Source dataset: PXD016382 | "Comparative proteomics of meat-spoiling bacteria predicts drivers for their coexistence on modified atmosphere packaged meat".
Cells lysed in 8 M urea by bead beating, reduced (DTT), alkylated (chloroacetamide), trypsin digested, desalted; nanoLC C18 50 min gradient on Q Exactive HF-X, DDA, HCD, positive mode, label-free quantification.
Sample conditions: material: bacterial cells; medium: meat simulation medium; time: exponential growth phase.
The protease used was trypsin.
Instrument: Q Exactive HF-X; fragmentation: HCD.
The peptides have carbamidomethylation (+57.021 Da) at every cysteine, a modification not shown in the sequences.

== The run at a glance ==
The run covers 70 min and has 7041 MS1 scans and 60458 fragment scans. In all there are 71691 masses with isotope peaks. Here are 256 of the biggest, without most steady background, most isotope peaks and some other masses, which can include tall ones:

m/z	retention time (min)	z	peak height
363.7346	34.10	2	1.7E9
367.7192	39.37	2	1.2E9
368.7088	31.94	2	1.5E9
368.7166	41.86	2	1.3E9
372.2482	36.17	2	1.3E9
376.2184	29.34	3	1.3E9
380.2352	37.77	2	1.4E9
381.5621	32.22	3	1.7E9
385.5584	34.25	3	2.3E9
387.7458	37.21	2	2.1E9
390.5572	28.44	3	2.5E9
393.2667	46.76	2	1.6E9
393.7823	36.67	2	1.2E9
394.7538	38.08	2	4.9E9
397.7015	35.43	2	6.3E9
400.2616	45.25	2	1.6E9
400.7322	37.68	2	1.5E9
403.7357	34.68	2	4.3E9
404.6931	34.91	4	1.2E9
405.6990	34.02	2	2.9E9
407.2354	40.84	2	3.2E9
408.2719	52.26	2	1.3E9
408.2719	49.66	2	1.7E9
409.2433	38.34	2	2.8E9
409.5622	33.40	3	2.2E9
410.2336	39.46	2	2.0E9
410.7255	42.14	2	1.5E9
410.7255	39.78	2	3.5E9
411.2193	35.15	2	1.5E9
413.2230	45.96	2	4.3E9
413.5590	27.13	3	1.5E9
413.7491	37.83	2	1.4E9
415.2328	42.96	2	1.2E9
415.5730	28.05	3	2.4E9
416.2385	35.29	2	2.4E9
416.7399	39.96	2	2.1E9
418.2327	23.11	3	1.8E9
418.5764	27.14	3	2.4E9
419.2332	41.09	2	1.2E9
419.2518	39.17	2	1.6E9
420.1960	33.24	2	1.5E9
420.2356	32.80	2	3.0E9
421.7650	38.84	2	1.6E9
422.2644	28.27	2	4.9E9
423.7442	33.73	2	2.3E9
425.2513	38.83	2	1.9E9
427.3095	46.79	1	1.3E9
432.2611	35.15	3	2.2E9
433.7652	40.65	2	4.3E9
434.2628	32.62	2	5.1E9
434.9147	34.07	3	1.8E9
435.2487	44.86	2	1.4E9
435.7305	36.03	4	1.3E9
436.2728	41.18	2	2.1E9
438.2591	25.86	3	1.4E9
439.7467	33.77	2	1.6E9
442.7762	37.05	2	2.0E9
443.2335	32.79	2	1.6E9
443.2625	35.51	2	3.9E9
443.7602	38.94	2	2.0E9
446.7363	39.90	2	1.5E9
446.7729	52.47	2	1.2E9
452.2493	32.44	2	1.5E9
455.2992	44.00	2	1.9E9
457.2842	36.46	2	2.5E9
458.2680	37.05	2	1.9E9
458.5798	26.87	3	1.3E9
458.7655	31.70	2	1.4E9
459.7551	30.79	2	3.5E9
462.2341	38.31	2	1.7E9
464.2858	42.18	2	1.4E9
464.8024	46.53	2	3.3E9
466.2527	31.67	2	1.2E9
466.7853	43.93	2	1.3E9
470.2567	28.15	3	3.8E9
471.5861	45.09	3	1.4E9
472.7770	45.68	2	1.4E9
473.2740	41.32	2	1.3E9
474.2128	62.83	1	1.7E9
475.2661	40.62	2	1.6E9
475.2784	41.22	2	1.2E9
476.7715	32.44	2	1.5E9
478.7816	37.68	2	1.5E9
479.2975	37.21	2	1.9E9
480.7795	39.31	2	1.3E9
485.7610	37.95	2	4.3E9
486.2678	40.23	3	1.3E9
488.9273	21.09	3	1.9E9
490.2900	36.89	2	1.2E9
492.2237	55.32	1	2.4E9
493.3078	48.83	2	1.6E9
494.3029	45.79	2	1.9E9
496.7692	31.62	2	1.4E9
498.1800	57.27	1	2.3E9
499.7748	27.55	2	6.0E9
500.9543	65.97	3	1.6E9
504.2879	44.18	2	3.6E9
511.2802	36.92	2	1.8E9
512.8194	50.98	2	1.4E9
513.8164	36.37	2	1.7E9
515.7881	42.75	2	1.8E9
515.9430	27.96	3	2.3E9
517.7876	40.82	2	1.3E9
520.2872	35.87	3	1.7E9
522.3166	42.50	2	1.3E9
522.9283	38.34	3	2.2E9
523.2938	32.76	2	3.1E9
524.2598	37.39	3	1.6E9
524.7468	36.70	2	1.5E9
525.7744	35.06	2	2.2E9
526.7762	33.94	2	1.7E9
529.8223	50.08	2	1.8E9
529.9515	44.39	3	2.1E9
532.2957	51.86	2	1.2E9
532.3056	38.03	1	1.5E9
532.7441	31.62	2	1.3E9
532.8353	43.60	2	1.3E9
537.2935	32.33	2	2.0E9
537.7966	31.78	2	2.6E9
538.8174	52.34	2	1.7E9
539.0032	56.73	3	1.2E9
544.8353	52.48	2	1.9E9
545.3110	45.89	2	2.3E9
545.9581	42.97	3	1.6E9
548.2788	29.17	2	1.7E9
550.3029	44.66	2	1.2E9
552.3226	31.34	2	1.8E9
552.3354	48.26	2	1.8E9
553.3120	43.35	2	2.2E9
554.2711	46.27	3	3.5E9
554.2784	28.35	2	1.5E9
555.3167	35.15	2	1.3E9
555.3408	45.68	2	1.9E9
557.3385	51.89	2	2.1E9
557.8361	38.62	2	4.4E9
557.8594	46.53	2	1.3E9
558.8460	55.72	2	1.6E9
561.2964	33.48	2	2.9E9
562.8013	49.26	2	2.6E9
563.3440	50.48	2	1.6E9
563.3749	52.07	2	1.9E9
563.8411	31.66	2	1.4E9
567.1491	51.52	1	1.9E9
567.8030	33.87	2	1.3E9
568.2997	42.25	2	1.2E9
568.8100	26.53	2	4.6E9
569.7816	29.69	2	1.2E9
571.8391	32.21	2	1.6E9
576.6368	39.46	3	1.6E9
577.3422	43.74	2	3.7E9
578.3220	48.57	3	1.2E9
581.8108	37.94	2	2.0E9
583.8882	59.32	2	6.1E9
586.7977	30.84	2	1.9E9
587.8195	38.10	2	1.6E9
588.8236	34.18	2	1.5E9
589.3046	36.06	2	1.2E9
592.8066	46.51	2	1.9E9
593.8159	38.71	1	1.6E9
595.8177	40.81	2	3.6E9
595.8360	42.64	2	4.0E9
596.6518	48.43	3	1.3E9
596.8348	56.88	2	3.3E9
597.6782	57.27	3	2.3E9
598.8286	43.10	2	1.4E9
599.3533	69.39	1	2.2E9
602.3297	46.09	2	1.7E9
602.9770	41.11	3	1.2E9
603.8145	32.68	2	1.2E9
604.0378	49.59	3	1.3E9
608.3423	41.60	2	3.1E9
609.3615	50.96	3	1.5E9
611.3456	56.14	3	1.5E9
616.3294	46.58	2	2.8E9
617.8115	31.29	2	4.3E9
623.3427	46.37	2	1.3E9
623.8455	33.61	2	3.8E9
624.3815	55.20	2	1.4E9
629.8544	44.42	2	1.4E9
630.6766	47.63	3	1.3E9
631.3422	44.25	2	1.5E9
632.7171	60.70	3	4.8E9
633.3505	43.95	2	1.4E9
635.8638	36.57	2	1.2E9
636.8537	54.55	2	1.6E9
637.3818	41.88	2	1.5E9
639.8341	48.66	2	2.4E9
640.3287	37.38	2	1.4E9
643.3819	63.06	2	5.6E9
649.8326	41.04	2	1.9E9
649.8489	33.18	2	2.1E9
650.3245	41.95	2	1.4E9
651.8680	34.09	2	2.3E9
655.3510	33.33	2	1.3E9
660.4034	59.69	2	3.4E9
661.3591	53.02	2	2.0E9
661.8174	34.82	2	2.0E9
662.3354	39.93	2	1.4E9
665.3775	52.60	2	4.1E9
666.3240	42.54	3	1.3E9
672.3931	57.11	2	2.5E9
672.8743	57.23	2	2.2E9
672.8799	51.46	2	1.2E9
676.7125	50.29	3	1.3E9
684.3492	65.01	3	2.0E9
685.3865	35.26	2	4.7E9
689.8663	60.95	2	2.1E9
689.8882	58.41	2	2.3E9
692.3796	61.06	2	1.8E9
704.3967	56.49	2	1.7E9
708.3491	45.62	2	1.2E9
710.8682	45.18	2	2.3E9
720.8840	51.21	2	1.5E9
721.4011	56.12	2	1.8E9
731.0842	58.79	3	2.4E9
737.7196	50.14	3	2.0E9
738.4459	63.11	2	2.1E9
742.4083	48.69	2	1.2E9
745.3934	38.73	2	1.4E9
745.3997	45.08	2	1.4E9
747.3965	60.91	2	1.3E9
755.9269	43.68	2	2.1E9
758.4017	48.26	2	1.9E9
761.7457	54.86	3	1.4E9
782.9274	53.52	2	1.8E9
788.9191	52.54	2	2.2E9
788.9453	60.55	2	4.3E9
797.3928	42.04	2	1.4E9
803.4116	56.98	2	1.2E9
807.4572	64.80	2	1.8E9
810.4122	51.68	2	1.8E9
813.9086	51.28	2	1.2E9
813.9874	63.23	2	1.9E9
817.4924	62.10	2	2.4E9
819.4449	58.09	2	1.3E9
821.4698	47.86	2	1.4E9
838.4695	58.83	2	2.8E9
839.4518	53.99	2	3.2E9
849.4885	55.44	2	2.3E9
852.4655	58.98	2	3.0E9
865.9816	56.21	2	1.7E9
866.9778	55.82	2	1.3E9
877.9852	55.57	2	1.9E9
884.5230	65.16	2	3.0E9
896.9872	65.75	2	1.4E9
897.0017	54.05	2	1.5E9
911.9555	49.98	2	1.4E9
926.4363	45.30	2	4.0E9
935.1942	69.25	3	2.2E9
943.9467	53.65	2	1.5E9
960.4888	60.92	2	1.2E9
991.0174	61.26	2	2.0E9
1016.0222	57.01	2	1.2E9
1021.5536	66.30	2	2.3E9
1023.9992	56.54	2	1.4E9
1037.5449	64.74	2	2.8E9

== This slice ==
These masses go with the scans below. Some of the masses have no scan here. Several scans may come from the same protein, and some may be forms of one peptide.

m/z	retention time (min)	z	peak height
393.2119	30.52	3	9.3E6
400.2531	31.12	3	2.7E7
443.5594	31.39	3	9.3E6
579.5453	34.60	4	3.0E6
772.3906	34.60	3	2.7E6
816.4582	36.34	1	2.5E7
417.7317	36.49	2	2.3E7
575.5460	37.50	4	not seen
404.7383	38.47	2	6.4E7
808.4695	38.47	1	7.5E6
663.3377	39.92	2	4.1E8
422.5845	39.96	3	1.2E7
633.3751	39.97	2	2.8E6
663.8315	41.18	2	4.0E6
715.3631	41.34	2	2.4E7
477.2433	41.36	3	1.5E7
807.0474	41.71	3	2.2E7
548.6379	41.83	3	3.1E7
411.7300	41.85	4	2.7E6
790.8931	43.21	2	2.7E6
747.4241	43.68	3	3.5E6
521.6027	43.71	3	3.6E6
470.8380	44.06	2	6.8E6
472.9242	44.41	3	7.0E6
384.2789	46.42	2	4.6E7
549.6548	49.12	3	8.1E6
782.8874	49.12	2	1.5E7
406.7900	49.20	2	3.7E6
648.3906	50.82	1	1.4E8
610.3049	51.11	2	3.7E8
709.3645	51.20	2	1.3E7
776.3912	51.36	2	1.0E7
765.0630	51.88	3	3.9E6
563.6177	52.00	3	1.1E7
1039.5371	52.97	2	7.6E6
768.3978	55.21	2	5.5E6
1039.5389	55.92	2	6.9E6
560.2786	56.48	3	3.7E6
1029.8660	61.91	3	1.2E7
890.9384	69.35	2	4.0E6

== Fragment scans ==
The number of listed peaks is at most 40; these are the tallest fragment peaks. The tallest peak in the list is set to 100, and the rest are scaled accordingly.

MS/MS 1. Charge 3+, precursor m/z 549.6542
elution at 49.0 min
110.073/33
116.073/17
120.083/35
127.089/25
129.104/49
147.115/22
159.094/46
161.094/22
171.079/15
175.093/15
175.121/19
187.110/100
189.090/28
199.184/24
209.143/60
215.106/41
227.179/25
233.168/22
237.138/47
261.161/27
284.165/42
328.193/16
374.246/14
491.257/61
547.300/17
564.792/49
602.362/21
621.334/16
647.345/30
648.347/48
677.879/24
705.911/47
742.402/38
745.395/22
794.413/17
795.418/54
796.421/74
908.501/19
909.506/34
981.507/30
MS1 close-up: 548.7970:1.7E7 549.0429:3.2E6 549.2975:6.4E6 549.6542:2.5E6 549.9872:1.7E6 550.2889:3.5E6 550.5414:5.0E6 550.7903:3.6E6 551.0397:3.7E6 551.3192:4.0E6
Assigned peaks:
110.073: Imm-H
175.121: y1
209.143: a2
237.138: b2
705.911: y12^2+
745.395: y6
Possible identities:
- HVPLDVLKQEIEAR	possible

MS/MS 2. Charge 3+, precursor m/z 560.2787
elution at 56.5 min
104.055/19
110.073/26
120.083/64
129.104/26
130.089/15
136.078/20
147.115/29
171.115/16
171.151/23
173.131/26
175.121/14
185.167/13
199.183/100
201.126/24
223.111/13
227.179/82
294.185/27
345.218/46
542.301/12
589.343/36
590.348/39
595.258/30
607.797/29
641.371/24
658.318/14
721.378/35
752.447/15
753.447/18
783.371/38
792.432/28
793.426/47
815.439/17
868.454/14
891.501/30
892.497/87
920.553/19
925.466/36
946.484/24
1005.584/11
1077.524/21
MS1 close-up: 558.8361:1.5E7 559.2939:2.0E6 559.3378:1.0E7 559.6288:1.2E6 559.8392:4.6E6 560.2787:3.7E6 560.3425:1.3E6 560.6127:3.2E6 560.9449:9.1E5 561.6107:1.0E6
Assigned peaks:
104.055: Imm-M
110.073: Imm-H
120.083: Imm-F
129.104: y1-18
130.089: y1-17
136.078: Imm-Y
147.115: y1
173.131: a2
201.126: b2
294.185: y2
607.797: y10^2+
641.371: y5
658.318: y11^2+
783.371: y13^2+
815.439: y7
946.484: y8
1077.524: y9
Possible identities:
- ISYTHMMSSFSLFK	confident

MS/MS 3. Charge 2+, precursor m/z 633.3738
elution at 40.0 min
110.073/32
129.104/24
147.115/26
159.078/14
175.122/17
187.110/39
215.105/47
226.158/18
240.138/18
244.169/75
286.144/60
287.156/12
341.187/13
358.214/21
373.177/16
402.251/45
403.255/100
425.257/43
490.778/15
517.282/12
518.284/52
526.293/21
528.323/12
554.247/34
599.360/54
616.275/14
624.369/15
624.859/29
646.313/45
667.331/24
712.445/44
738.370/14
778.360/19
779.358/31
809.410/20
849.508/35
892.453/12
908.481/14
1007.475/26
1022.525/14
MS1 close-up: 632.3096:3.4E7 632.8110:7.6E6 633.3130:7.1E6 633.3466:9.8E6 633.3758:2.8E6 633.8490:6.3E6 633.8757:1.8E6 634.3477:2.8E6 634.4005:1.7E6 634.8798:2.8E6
Assigned peaks:
110.073: Imm-H
147.115: y1
624.369: prec-18^2+
624.859: prec-17^2+
908.481: y8-17
Possible identities:
- QVLHDVSLQVK	possible

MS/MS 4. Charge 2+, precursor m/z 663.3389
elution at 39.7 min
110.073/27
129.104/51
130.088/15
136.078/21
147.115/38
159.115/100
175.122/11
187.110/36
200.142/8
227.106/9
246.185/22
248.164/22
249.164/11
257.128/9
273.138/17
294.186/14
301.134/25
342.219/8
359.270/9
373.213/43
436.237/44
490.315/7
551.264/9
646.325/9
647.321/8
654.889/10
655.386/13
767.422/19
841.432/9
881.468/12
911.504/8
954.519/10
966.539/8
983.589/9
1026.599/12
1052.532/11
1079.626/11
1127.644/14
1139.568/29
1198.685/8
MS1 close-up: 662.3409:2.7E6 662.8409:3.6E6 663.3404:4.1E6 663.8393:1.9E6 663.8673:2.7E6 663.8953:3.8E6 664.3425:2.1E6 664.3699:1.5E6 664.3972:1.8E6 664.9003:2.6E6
Assigned peaks:
129.104: y1-18
130.088: y1-17
136.078: Imm-Y
147.115: y1
159.115: a2
187.110: b2
246.185: y2
359.270: y3
490.315: y4
767.422: y7
881.468: y8
1052.532: y10
1139.568: y11
Possible identities:
- SVSGNNGGYMIVK	confident

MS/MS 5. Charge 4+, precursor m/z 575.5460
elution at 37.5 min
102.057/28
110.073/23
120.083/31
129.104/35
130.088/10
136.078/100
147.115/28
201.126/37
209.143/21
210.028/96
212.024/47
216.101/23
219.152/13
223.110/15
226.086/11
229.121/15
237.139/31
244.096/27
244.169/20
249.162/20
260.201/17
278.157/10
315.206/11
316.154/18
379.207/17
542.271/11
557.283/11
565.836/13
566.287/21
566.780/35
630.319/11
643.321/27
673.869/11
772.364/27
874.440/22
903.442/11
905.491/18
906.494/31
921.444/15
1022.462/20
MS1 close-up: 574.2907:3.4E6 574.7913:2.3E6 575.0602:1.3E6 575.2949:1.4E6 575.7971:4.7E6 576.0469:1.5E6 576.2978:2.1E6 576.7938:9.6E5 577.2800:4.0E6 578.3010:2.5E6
Assigned peaks:
102.057: Imm-E
110.073: Imm-H
129.104: y1-18
130.088: y1-17
136.078: Imm-Y
147.115: y1
209.143: a2
237.139: b2
278.157: y2
379.207: y3
542.271: y4
643.321: y5
673.869: b13-18^2+
772.364: y6
1022.462: y8
Possible identities:
- HVTVKPAVSQTESYETYTMK	probable

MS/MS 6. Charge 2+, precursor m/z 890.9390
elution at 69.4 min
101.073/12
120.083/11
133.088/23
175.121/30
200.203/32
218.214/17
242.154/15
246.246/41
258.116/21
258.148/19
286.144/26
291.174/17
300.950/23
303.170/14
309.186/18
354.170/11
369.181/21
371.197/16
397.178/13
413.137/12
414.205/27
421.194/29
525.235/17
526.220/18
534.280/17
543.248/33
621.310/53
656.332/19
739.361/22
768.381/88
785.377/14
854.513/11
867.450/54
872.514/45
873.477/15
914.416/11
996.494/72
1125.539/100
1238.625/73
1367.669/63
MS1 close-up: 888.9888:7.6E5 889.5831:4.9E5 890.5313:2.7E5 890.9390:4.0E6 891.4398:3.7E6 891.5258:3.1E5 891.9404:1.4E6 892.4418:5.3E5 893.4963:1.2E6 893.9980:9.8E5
Assigned peaks:
101.073: Imm-Q
120.083: Imm-F
175.121: y1
242.154: internal LQ
258.148: a3
286.144: b3
371.197: internal LQE
397.178: b4-17
414.205: b4
421.194: y3
525.235: b5-18
526.220: b5-17
534.280: y4
543.248: b5
621.310: y5
656.332: b6
739.361: y12-18^2+
768.381: y6
785.377: b7
867.450: y7
914.416: b8
996.494: y8
1125.539: y9
1238.625: y10
1367.669: y11
Possible identities:
- N[Deamidated]GLQELEEVFSLMDR	confident

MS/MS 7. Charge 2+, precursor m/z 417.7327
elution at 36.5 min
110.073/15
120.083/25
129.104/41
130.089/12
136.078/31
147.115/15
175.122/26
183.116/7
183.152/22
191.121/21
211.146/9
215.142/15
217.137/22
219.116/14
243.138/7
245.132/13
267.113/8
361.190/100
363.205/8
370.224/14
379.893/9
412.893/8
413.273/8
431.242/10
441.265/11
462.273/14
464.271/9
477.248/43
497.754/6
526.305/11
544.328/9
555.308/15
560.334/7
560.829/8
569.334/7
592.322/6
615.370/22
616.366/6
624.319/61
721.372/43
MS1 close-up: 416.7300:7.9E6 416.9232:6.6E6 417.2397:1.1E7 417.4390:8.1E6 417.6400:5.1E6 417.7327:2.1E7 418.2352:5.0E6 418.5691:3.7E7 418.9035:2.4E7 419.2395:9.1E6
Assigned peaks:
120.083: Imm-F
175.122: y1
183.152: a2
211.146: b2
217.137: internal PF-28
245.132: internal PF
361.190: y6^2+
363.205: y3
477.248: y4
624.319: y5
721.372: y6
Possible identities:
- LPFNTSR	confident

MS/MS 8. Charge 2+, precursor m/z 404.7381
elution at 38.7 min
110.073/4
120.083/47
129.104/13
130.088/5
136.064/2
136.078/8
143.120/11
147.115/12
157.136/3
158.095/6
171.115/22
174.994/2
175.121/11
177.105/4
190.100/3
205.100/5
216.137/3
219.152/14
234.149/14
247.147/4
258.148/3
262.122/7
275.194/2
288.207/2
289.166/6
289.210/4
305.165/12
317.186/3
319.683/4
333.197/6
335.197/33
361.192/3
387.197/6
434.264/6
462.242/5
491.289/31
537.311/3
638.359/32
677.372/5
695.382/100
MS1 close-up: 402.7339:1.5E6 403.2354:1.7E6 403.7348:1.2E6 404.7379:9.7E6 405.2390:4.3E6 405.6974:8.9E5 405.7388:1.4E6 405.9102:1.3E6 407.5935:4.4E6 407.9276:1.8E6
Assigned peaks:
120.083: Imm-F
129.104: y1-18
130.088: y1-17
143.120: a2
147.115: y1
171.115: b2
177.105: internal GF-28
205.100: internal GF
216.137: y2-18
234.149: y2
258.148: internal GVT
262.122: internal GFG
317.186: y3-18
319.683: y6^2+
335.197: y3
361.192: internal GFGV
434.264: y4
491.289: y5
638.359: y6
677.372: y7-18
695.382: y7
Possible identities:
- IGFGVTSK	confident

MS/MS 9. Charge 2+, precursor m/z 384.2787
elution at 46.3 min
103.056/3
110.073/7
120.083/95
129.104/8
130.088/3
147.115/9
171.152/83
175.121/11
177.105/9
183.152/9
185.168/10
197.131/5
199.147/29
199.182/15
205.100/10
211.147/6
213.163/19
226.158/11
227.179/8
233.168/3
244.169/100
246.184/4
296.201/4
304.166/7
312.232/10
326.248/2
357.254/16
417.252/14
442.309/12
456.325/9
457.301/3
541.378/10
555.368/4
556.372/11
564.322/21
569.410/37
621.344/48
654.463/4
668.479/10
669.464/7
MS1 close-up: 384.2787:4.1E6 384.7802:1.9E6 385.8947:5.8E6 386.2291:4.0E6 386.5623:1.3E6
Assigned peaks:
129.104: y1-18
130.088: y1-17
147.115: y1
171.152: a2
183.152: internal IP-28
185.168: internal VL-28
199.147: b2
211.147: internal IP
213.163: internal VL
226.158: y2-18
244.169: y2
312.232: b3
326.248: internal LVI
357.254: y3
456.325: y4
569.410: y5
668.479: y6
Possible identities:
- VVLVIPK	confident

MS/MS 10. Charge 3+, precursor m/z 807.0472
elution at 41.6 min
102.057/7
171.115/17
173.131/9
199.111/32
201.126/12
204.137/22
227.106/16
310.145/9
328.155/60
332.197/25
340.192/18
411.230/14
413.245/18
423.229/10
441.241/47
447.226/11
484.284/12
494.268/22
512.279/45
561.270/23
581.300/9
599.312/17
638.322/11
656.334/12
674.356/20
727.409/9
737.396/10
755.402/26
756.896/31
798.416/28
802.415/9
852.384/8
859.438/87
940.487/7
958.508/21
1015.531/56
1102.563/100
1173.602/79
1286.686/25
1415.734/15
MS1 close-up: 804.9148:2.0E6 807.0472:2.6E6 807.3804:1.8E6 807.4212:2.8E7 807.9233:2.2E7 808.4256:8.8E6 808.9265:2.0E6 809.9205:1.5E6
Assigned peaks:
173.131: a2
201.126: b2
411.230: b4-18
852.384: y16^2+
Possible identities:
- SIVEWTGDSDSDSPHSQTTIEK	possible

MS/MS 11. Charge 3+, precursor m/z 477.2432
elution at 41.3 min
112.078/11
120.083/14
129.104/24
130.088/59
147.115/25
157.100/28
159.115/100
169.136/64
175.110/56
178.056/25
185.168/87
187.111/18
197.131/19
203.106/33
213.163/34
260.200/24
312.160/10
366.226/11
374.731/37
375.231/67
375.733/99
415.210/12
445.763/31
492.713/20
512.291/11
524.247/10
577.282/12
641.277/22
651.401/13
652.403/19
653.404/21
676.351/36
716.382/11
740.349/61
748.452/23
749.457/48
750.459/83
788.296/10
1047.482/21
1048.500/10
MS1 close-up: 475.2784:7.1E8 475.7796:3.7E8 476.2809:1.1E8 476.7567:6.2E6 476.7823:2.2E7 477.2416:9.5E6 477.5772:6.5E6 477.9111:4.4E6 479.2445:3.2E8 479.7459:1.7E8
Assigned peaks:
120.083: Imm-F
129.104: y1-18
130.088: y1-17
147.115: y1
159.115: a2
187.111: b2
260.200: y2
312.160: internal PVD
375.231: y3
415.210: y11^3+
512.291: y4
524.247: y9^2+
716.382: y6
1047.482: y9
Possible identities:
- SVPVDTDGFHDLK	confident

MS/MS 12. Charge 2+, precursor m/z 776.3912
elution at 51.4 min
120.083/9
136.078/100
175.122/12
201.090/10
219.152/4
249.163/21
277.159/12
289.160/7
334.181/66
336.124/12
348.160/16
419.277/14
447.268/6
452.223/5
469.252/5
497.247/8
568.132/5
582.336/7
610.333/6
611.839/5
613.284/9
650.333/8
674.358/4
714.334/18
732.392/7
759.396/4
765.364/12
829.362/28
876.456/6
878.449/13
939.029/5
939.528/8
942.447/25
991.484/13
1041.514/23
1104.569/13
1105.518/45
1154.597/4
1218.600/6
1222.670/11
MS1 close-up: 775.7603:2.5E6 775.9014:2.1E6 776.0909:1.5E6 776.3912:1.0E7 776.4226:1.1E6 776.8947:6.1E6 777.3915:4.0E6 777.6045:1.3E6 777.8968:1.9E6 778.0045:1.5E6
Assigned peaks:
136.078: Imm-Y
175.122: y1
249.163: internal YI-28
277.159: internal YI
334.181: b3
447.268: b4
497.247: internal GYIY
582.336: a5
610.333: b5
613.284: y5
650.333: y6-64
714.334: y6
765.364: y7-64
829.362: y7
878.449: y8-64
942.447: y8
1041.514: y9-64
1105.518: y9
1154.597: y10-64
1218.600: y10
Possible identities:
- LGYIYLDTGAM[Oxidation]YR	confident
Probably mixed in: AEFVIDTTGEALER (2+, m/z 775.90): b2 201.090, b3 348.160, y6 674.358, y8 876.456, y9 991.484, y10 1104.569

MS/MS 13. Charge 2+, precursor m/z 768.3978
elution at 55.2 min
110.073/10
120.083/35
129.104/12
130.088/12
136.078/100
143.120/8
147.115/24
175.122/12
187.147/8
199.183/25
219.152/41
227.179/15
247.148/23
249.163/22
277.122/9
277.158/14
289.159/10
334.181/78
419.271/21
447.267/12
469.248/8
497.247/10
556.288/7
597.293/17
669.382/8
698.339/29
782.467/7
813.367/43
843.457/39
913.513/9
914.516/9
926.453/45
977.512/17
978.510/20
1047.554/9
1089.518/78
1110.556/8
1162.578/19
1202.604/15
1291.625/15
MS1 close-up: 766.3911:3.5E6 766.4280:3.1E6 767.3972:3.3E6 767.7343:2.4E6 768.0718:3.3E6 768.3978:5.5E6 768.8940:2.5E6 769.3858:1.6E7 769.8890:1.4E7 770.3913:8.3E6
Compared with scan 12, this peptide measures about 15.99 Da lighter. Shared peaks include that scan's b3, b4 and y1. Moved by the same mass: that scan's y5 to 597.293, y6 to 698.339, y7 to 813.367, y8 to 926.453, y9 to 1089.518.
Assigned peaks:
136.078: Imm-Y
143.120: a2
175.122: y1
249.163: internal YI-28
277.158: internal YI
334.181: b3
419.271: a4
447.267: b4
497.247: internal GYIY
597.293: y5
698.339: y6
813.367: y7
926.453: y8
978.510: b9-18
1089.518: y9
1202.604: y10
Possible identities:
- LGYIYLDTGAMYR	probable

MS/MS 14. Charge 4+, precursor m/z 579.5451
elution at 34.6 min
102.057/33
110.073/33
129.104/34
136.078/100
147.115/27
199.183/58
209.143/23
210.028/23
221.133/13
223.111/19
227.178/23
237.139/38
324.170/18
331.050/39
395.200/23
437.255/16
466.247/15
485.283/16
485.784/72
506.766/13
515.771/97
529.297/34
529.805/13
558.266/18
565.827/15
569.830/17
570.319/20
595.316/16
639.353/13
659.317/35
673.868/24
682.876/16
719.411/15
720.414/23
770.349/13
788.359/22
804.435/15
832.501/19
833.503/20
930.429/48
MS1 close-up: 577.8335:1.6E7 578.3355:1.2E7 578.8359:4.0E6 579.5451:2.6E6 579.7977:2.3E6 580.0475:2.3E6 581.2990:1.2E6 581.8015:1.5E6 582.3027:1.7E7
Relative to scan 5, this peptide measures about 16.00 Da heavier. The peaks in common include that scan's b2 and y1. Shifted by that mass: scan 5's y3 to 395.200, y4 to 558.266, y5 to 659.317, y6 to 788.359.
Assigned peaks:
102.057: Imm-E
110.073: Imm-H
129.104: y1-18
136.078: Imm-Y
147.115: y1
209.143: a2
237.139: b2
395.200: y3
437.255: b4
558.266: y4
565.827: b11-18^2+
595.316: y5-64
639.353: b12^2+
659.317: y5
673.868: b13-18^2+
682.876: b13^2+
770.349: y6-18
788.359: y6
Possible identities:
- HVTVKPAVSQTESYETYTM[Oxidation]K	probable

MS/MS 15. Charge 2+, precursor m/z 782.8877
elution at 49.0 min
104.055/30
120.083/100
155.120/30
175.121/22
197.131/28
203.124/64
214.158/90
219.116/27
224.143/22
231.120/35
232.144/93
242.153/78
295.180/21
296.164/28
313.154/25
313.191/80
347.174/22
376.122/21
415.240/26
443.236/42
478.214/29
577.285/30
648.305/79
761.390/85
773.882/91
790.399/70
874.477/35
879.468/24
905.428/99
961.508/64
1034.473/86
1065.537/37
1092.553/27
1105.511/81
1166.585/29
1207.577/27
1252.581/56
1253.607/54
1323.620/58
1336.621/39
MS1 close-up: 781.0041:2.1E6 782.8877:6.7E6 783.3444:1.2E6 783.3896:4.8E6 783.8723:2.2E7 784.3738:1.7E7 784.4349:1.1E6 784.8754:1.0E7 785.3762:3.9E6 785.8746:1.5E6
Assigned peaks:
104.055: Imm-M
120.083: Imm-F
175.121: y1
203.124: internal VM-28
214.158: a2
219.116: internal AF
224.143: b2-18
231.120: internal VM
232.144: y2
242.153: b2
295.180: b3-18
296.164: b3-17
313.191: b3
347.174: y3
443.236: b4-17
478.214: y4
577.285: y5
773.882: prec-18^2+
790.399: y8
905.428: y9
1034.473: y10
1105.511: y11
1252.581: y12
1323.620: y13
Possible identities:
- QLAFAEN[Deamidated]GGVVMDGR	confident

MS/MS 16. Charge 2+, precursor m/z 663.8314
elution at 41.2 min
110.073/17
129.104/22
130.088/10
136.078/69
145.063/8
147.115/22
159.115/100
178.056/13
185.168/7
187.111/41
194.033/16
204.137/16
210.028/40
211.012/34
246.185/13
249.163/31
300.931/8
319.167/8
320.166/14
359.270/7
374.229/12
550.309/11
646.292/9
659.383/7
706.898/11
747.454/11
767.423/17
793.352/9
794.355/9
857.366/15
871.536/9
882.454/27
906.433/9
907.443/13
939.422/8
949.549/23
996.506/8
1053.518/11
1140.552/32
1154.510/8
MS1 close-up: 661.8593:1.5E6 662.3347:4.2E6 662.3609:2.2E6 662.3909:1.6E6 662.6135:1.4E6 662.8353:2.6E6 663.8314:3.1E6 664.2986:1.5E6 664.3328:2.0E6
Against scan 4, the neutral mass is about 0.99 Da heavier. The peaks in common include that scan's b2, y1, y2, y3 and y7. Moved by the same mass: that scan's y8 to 882.454, y10 to 1053.518, y11 to 1140.552.
Assigned peaks:
129.104: y1-18
130.088: y1-17
136.078: Imm-Y
145.063: internal SG
147.115: y1
159.115: a2
187.111: b2
246.185: y2
359.270: y3
767.423: y7
882.454: y8
996.506: y9
1053.518: y10
1140.552: y11
Possible identities:
- SVSGNN[Deamidated]GGYMIVK	confident

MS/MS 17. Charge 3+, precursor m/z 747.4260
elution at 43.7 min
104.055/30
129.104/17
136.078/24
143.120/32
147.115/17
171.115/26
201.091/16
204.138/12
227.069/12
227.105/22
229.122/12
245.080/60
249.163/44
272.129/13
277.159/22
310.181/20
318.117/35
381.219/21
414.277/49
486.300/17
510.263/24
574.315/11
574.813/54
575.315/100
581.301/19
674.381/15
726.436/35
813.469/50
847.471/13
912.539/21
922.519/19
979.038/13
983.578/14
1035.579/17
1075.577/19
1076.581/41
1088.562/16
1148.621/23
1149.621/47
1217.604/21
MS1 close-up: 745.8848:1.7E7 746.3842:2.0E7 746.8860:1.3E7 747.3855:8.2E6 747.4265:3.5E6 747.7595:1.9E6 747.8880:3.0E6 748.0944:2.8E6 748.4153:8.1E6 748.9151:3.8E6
Assigned peaks:
136.078: Imm-Y
143.120: a2
147.115: y1
171.115: b2
381.219: b4-17
979.038: y17^2+
1035.579: y18^2+
1076.581: y19-17^2+
Possible identities:
- AVLNDLQAYKPGKPIEEVQK	possible

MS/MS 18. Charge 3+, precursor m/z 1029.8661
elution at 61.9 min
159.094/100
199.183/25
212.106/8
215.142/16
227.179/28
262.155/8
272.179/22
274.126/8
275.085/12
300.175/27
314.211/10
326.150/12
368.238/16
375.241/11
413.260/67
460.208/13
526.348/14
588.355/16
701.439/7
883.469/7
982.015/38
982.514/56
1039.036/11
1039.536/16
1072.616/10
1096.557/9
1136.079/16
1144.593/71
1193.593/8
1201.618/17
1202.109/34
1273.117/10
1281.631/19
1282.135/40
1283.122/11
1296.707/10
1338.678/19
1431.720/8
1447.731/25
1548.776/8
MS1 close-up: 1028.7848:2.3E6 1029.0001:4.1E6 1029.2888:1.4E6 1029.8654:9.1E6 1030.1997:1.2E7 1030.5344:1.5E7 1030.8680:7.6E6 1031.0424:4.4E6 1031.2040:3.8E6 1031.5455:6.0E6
Assigned peaks:
159.094: Imm-W
199.183: a2
212.106: internal NP
227.179: b2
262.155: y2
272.179: internal LW-28
274.126: internal LC
275.085: internal CN
300.175: internal LW
326.150: internal NPN
375.241: y3
413.260: b3
460.208: internal WLC
526.348: b4
588.355: y5
701.439: y6
982.015: y17^2+
982.514: y17^2+ isotope
1039.036: y18^2+
1039.536: y18^2+ isotope
1072.616: y9
1136.079: y20-17^2+
1144.593: y20^2+
1201.618: y21^2+
1273.117: y22-17^2+
1281.631: y22^2+
1282.135: y22^2+ isotope
1296.707: y11
Possible identities:
- ILWLCNPNNPTGTYFSHEELINVLSR	probable

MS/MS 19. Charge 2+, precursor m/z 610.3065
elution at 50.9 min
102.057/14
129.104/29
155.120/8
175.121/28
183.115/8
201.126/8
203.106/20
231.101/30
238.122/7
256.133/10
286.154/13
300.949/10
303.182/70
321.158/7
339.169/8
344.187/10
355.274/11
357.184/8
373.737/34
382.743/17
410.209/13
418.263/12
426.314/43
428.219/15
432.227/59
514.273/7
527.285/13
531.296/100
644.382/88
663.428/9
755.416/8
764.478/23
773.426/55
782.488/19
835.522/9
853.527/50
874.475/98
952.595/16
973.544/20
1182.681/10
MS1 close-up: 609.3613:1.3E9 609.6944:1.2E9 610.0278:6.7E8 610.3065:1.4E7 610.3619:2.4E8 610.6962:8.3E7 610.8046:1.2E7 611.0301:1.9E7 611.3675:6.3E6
Assigned peaks: no assignments
Possible identities: not identified

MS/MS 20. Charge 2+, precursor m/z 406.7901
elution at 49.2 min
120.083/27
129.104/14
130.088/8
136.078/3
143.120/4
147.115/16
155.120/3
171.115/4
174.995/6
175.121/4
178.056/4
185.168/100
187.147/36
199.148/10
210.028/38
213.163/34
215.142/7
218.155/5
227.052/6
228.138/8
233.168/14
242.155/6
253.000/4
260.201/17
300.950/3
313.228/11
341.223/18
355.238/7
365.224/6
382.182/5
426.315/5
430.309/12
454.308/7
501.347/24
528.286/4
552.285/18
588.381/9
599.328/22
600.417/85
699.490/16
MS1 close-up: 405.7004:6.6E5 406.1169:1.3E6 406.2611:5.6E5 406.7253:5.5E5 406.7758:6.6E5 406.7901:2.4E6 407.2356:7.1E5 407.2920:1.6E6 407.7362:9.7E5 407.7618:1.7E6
Assigned peaks:
129.104: y1-18
130.088: y1-17
143.120: internal VA-28
147.115: y1
171.115: internal VA
185.168: a2
199.148: internal VV
213.163: b2
228.138: internal VAG
242.155: internal AGL
260.201: y2
341.223: internal VAGL
355.238: internal AGLI
430.309: y4
501.347: y5
600.417: y6
699.490: y7
Possible identities:
- LVVAGLIK	confident

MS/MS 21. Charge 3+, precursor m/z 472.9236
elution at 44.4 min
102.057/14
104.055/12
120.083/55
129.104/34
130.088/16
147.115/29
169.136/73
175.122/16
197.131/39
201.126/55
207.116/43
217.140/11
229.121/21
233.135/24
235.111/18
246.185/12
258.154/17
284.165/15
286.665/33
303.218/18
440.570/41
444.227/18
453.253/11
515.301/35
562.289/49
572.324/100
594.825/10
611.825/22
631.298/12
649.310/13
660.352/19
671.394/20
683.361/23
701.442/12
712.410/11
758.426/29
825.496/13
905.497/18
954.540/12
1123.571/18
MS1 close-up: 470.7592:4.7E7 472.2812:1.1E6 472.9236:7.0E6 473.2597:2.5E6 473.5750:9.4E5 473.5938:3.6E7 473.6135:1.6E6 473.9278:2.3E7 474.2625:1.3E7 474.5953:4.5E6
Assigned peaks:
102.057: Imm-E
120.083: Imm-F
129.104: y1-18
130.088: y1-17
147.115: y1
201.126: a2
229.121: b2
246.185: y2
594.825: y10^2+
712.410: y6
825.496: y7
954.540: y8
Possible identities:
- VESFELDHTIVK	confident
Probably mixed in: VPVSMFSVGPDRK (3+, m/z 473.60): b2 197.131, y2 303.218, y4 515.301, y5 572.324, y6 671.394, y7 758.426, y8 905.497, y10 1123.571

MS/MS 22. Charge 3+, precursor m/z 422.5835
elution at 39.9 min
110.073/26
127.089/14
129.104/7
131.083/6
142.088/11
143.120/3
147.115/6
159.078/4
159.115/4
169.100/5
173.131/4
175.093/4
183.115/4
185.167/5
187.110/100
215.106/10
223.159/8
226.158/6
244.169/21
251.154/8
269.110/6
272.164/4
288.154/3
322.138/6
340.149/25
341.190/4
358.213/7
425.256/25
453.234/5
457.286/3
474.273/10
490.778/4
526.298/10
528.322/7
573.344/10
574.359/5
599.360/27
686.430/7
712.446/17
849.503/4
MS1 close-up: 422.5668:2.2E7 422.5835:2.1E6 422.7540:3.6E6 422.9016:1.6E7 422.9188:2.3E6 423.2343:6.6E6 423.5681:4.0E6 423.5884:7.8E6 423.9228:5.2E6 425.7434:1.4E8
Assigned peaks:
110.073: Imm-H
147.115: y1
244.169: y4^2+
288.154: b5-18^2+
574.359: y5
Possible identities:
- QVLHDVSLQVK	probable

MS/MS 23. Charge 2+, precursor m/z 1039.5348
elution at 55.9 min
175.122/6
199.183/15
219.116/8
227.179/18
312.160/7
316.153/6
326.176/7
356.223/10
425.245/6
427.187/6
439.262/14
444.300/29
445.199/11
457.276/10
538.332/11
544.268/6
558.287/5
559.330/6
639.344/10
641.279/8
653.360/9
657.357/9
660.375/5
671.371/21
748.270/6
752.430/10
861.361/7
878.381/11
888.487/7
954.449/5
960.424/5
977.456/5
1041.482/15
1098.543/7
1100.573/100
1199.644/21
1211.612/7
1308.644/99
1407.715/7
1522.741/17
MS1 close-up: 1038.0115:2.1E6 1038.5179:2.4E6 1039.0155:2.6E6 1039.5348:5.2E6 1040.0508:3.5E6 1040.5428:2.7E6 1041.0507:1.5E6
Assigned peaks:
199.183: a2
227.179: b2
312.160: internal DVP
316.153: internal TVD
356.223: b3
439.262: b4-18
445.199: internal ETVD
457.276: b4
538.332: b5-18
641.279: y5
653.360: b6-18
671.371: b6
752.430: b7-18
954.449: y8
1041.482: y9
1308.644: y12
1407.715: y13
1522.741: y14
Possible identities:
- IIETVDVPAVSALECGNYK	probable

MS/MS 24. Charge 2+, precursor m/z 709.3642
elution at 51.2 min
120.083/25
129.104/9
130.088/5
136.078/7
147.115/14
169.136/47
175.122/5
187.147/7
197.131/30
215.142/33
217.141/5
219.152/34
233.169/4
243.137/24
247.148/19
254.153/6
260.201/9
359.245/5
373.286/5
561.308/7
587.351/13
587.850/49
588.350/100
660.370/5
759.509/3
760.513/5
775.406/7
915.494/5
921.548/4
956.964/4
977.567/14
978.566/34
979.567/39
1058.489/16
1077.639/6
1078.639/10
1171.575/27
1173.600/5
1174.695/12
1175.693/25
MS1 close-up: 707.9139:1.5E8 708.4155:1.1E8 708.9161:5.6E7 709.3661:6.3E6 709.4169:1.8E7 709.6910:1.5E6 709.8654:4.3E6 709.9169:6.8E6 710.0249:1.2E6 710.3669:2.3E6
Assigned peaks:
120.083: Imm-F
175.122: y1
219.152: a2
247.148: b2
359.245: y3
561.308: y5
660.370: y6
775.406: y7
1058.489: y10
1171.575: y11
Possible identities:
- VFLN[Ammonia-loss]GEDVSDAIR	likely

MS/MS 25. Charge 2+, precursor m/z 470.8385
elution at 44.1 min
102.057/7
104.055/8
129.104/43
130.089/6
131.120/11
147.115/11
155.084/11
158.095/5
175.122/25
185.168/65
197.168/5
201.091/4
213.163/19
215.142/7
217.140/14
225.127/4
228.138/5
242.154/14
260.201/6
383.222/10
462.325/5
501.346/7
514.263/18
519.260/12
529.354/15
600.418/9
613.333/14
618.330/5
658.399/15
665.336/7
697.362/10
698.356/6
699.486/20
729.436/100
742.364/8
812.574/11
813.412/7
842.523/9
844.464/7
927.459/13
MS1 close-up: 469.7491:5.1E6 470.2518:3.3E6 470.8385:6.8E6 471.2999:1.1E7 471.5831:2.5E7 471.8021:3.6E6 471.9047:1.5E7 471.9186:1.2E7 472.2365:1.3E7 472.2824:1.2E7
Against scan 20, this peptide measures about 128.10 Da heavier. The peaks in common include that scan's y1, y2, y5, y6 and y7.
Assigned peaks:
129.104: y1-18
130.089: y1-17
147.115: y1
260.201: y2
462.325: prec-17^2+
501.346: y5
600.418: y6
699.486: y7
812.574: y8
Possible identities:
- KLVVAGLIK	probable

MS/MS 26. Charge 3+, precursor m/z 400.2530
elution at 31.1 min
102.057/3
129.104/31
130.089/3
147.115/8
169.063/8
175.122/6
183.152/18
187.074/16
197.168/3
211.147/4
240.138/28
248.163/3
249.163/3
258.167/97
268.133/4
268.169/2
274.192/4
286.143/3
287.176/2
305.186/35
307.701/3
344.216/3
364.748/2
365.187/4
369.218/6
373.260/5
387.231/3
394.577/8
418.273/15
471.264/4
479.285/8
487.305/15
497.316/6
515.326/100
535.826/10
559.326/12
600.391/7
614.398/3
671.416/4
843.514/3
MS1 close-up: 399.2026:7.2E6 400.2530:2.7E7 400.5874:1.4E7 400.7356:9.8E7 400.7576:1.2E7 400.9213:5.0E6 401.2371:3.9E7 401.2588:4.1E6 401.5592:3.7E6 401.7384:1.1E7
Assigned peaks:
175.122: y1
274.192: y2
364.748: y6^2+
373.260: y3
394.577: prec-17^3+
471.264: b4
479.285: y8^2+
487.305: y4
535.826: y9^2+
600.391: y5
843.514: y7
Possible identities:
- KLNDKLNVVR	probable
Probably mixed in: EGVPIGTK (2+, m/z 400.74): y1 147.115, b2 187.074, y2 248.163, b3 286.143, y3 305.186, y4 418.273, y5 515.326, y6 614.398, y7 671.416

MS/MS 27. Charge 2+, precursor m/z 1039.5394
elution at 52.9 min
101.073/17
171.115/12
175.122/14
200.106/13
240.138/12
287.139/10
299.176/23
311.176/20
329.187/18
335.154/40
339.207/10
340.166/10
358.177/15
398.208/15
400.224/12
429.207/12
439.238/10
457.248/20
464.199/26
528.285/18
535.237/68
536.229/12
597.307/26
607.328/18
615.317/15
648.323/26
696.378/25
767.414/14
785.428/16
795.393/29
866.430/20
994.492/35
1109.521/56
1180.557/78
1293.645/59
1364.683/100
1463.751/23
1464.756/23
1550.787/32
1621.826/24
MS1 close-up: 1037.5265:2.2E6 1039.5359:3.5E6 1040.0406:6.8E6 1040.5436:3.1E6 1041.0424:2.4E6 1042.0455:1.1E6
Assigned peaks:
101.073: Imm-Q
171.115: b2
175.122: y1
200.106: internal AQ
287.139: internal AQS
299.176: b3
329.187: internal AASV
335.154: y2
358.177: internal AQSA
439.238: b5-18
457.248: b5
464.199: y3
528.285: b6
535.237: y4
597.307: b7-18
615.317: b7
648.323: y5
696.378: b8-18
767.414: b9-18
785.428: b9
795.393: y6
866.430: y7
994.492: y8
1109.521: y9
1180.557: y10
1293.645: y11
1364.683: y12
1463.751: y13
1464.756: y13 isotope
1550.787: y14
1621.826: y15
Possible identities:
- VAQSAASVALADQAFIAECR	confident

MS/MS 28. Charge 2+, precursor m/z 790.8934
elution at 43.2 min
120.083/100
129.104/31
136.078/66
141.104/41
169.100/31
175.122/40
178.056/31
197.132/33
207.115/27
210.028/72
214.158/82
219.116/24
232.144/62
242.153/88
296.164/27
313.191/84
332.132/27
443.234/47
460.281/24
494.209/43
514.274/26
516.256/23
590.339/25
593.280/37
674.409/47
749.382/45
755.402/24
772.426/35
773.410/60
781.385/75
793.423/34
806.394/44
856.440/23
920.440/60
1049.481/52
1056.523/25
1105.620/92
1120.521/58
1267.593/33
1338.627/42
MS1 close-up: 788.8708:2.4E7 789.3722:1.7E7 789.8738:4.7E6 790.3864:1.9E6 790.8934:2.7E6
Assigned peaks:
120.083: Imm-F
175.122: y1
214.158: a2
219.116: internal AF
232.144: y2
242.153: b2
296.164: b3-17
313.191: b3
443.234: b4-17
494.209: y4
514.274: b5-17
593.280: y5
781.385: prec-18^2+
806.394: y8
856.440: y9-64
920.440: y9
1049.481: y10
1056.523: y11-64
1120.521: y11
1267.593: y12
1338.627: y13
Possible identities:
- QLAFAENGGVVM[Oxidation]DGR selected as M+1	confident

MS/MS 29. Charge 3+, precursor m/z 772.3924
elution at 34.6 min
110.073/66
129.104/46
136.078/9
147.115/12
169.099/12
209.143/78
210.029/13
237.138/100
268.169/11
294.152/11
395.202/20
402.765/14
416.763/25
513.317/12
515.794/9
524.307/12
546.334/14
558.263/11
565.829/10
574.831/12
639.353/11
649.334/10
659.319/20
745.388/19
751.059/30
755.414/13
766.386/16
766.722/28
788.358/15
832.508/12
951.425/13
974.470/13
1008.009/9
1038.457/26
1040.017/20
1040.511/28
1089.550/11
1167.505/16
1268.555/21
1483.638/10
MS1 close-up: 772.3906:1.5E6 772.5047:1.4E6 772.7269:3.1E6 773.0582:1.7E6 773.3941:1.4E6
The same neutral mass as scan 14, in a different charge state and at about the same time. The peaks in common include scan 14's b2, b12^2+, y1, y3, y4, y5 and y6.
Assigned peaks:
110.073: Imm-H
129.104: y1-18
136.078: Imm-Y
147.115: y1
169.099: internal PA
209.143: a2
237.138: b2
268.169: internal PAV
294.152: y2
395.202: y3
416.763: b8^2+
515.794: b10-17^2+
524.307: b10^2+
558.263: y4
565.829: b11-18^2+
574.831: b11^2+
639.353: b12^2+
659.319: y5
751.059: prec-64^3+
766.386: prec-18^3+
766.722: prec-17^3+
788.358: y6
832.508: b8
951.425: y7
1008.009: y18-64^2+
1038.457: y8
1040.017: y18^2+
1040.511: y18^2+ isotope
1089.550: y19^2+
1167.505: y9
1268.555: y10
1483.638: y12
Possible identities:
- HVTVKPAVSQTESYETYTM[Oxidation]K	confident

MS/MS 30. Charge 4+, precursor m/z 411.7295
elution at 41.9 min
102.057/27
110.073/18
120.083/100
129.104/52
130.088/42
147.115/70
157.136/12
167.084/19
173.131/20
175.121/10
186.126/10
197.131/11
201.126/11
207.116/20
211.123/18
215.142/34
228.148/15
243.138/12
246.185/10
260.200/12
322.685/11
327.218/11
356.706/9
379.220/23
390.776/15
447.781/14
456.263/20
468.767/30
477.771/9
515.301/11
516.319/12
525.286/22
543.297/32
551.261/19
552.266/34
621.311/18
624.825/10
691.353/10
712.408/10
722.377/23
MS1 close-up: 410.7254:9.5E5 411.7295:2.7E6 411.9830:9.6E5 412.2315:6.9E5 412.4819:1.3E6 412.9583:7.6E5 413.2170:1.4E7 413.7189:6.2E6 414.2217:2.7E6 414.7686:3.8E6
Against scan 21, the neutral mass is about 227.14 Da heavier. The peaks in common include that scan's y1, y2 and y6. Shifted by that mass: scan 21's b2 to 456.263 (b4 here).
Assigned peaks:
102.057: Imm-E
110.073: Imm-H
120.083: Imm-F
129.104: y1-18
130.088: y1-17
147.115: y1
197.131: internal TI-18
211.123: b2-17
215.142: internal TI
228.148: b2
243.138: internal EL
246.185: y2
327.218: b3
356.706: y6^2+
456.263: b4
468.767: y8-18^2+
477.771: y8^2+
515.301: a5
525.286: b5-18
543.297: b5
691.353: b12-17^2+
712.408: y6
Possible identities:
- ARVESFELDHTIVK	confident

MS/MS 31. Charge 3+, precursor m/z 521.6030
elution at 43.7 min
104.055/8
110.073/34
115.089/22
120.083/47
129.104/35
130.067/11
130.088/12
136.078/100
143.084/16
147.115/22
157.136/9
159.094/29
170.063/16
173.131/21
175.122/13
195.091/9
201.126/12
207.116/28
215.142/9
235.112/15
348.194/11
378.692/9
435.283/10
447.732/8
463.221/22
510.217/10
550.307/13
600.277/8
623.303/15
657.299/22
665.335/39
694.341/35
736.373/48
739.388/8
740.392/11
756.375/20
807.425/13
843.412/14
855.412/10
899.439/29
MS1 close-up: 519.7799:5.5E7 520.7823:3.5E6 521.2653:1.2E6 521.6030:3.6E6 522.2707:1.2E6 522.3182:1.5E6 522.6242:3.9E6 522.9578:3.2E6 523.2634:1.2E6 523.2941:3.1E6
Assigned peaks:
110.073: Imm-H
129.104: y1-18
130.088: y1-17
147.115: y1
159.094: Imm-W
195.091: b2
348.194: y4
378.692: y8^2+
463.221: y5
510.217: b4
600.277: y6
623.303: b5
657.299: y7
694.341: b6
756.375: y8
807.425: b7
Possible identities:
- HGEWLAIVGHN[Deamidated]GSGK	confident

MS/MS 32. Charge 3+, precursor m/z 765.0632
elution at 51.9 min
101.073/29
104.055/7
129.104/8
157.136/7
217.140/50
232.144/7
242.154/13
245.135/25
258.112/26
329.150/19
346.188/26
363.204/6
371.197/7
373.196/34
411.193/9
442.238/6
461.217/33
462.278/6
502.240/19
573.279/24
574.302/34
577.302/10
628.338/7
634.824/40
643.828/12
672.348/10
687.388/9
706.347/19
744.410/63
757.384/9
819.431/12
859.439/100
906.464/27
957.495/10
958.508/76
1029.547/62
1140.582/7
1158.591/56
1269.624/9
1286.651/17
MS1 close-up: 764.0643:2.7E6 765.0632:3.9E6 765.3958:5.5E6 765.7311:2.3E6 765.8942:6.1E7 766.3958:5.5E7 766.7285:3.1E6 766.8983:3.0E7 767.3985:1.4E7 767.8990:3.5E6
Assigned peaks:
363.204: y3
577.302: y5
628.338: b6
706.347: y6
757.384: b7
819.431: y7
906.464: y8
Possible identities:
- KAEDAIELDTTSLSIEDVSTR	probable
Probably mixed in: MLQEAVDGLIDNGR (2+, m/z 765.89): y2 232.144, b2 245.135, y3 346.188, b3 373.196, y4 461.217, b4 502.240, b5 573.279, y5 574.302, b6 672.348, y6 687.388, y7 744.410, y8 859.439, y9 958.508, y10 1029.547, y11 1158.591, y12 1286.651

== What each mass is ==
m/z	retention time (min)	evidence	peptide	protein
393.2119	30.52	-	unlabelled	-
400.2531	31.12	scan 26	KLNDKLNVVR	hisC
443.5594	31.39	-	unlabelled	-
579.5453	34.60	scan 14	HVTVKPAVSQTESYETYTM[Oxidation]K	DUF1775 domain-containing protein (A0A1D2KDZ1)
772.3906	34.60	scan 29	HVTVKPAVSQTESYETYTM[Oxidation]K	DUF1775 domain-containing protein (A0A1D2KDZ1)
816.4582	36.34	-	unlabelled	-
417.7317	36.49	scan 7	LPFNTSR	hisC
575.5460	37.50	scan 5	HVTVKPAVSQTESYETYTMK	DUF1775 domain-containing protein (A0A1D2KDZ1)
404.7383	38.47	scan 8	IGFGVTSK	hisC
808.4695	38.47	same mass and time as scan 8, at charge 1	IGFGVTSK	hisC
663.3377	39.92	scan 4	SVSGNNGGYMIVK	Transcriptional regulator (A0A1D2LFT7)
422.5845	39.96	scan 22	QVLHDVSLQVK	ecfA
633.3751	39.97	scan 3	QVLHDVSLQVK (uncertain)	ecfA, if the peptide is right
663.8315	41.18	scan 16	SVSGNN[Deamidated]GGYMIVK	Transcriptional regulator (A0A1D2LFT7)
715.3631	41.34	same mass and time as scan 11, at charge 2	SVPVDTDGFHDLK	hisC
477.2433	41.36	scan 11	SVPVDTDGFHDLK	hisC
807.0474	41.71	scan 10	SIVEWTGDSDSDSPHSQTTIEK (uncertain)	DUF1775 domain-containing protein (A0A1D2KDZ1), if the peptide is right
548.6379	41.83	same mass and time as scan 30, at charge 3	ARVESFELDHTIVK	luxS
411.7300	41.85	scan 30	ARVESFELDHTIVK	luxS
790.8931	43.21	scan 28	QLAFAENGGVVM[Oxidation]DGR selected as M+1	cmk
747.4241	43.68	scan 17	AVLNDLQAYKPGKPIEEVQK (uncertain)	hisC, if the peptide is right
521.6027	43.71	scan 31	HGEWLAIVGHN[Deamidated]GSGK	ecfA
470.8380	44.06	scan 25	KLVVAGLIK	Transcriptional regulator (A0A1D2LFT7)
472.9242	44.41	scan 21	VESFELDHTIVK	luxS
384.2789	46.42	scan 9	VVLVIPK	DUF1775 domain-containing protein (A0A1D2KDZ1)
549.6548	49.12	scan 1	HVPLDVLKQEIEAR (uncertain)	cmk, if the peptide is right
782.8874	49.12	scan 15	QLAFAEN[Deamidated]GGVVMDGR	cmk
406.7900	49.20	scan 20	LVVAGLIK	Transcriptional regulator (A0A1D2LFT7)
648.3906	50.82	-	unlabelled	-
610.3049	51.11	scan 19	unlabelled	-
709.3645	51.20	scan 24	VFLN[Ammonia-loss]GEDVSDAIR (uncertain)	cmk, if the peptide is right
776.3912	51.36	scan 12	LGYIYLDTGAM[Oxidation]YR	cmk
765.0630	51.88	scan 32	KAEDAIELDTTSLSIEDVSTR	cmk
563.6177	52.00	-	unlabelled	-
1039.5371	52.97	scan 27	VAQSAASVALADQAFIAECR	hisC
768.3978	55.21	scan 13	LGYIYLDTGAMYR	cmk
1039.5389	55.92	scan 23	IIETVDVPAVSALECGNYK	luxS
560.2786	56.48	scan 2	ISYTHMMSSFSLFK	VanZ family protein (A0A1D2LPM1)
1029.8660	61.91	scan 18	ILWLCNPNNPTGTYFSHEELINVLSR	hisC
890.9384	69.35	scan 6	N[Deamidated]GLQELEEVFSLMDR	Transcriptional regulator (A0A1D2LFT7)

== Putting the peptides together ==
- Scans 4, 6, 16, 20 and 25: 4 peptides of Transcriptional regulator (CNY62_10265, A0A1D2LFT7). These scans cover residues 48-69 and 109-123 of its 166 residues.
- Scans 5, 9, 14 and 29: 2 peptides of DUF1775 domain-containing protein (CNY62_04035, A0A1D2KDZ1). These scans cover residues 24-43 and 55-61 of its 208 residues. Scan 10 may belong here too.
- Scans 7, 8, 11, 18, 26 and 27: 6 peptides of Histidinol-phosphate aminotransferase (hisC, A0A1D2LKE4). These scans cover residues 131-143, 155-180 and 232-276 of its 359 residues. Scan 17 may belong here too.
- Scans 12, 13, 15, 28 and 32: 3 peptides of Cytidylate kinase (cmk, A0A1D2LVR7). These scans cover residues 27-39, 117-131 and 196-216 of its 227 residues. Scans 1 and 24 may belong here too.
- Scans 21, 23 and 30: 3 peptides of S-ribosylhomocysteine lyase (luxS, A0A1D2LQ15). These scans cover residues 2-15 and 107-125 of its 153 residues.
- Scans 22 and 31: 2 peptides of Energizing coupling factor of ABC influx transporter (ATP-binding protein) (ecfA, A0A1D2KUQ9). These scans cover residues 23-48 of its 281 residues. Scan 3 may belong here too.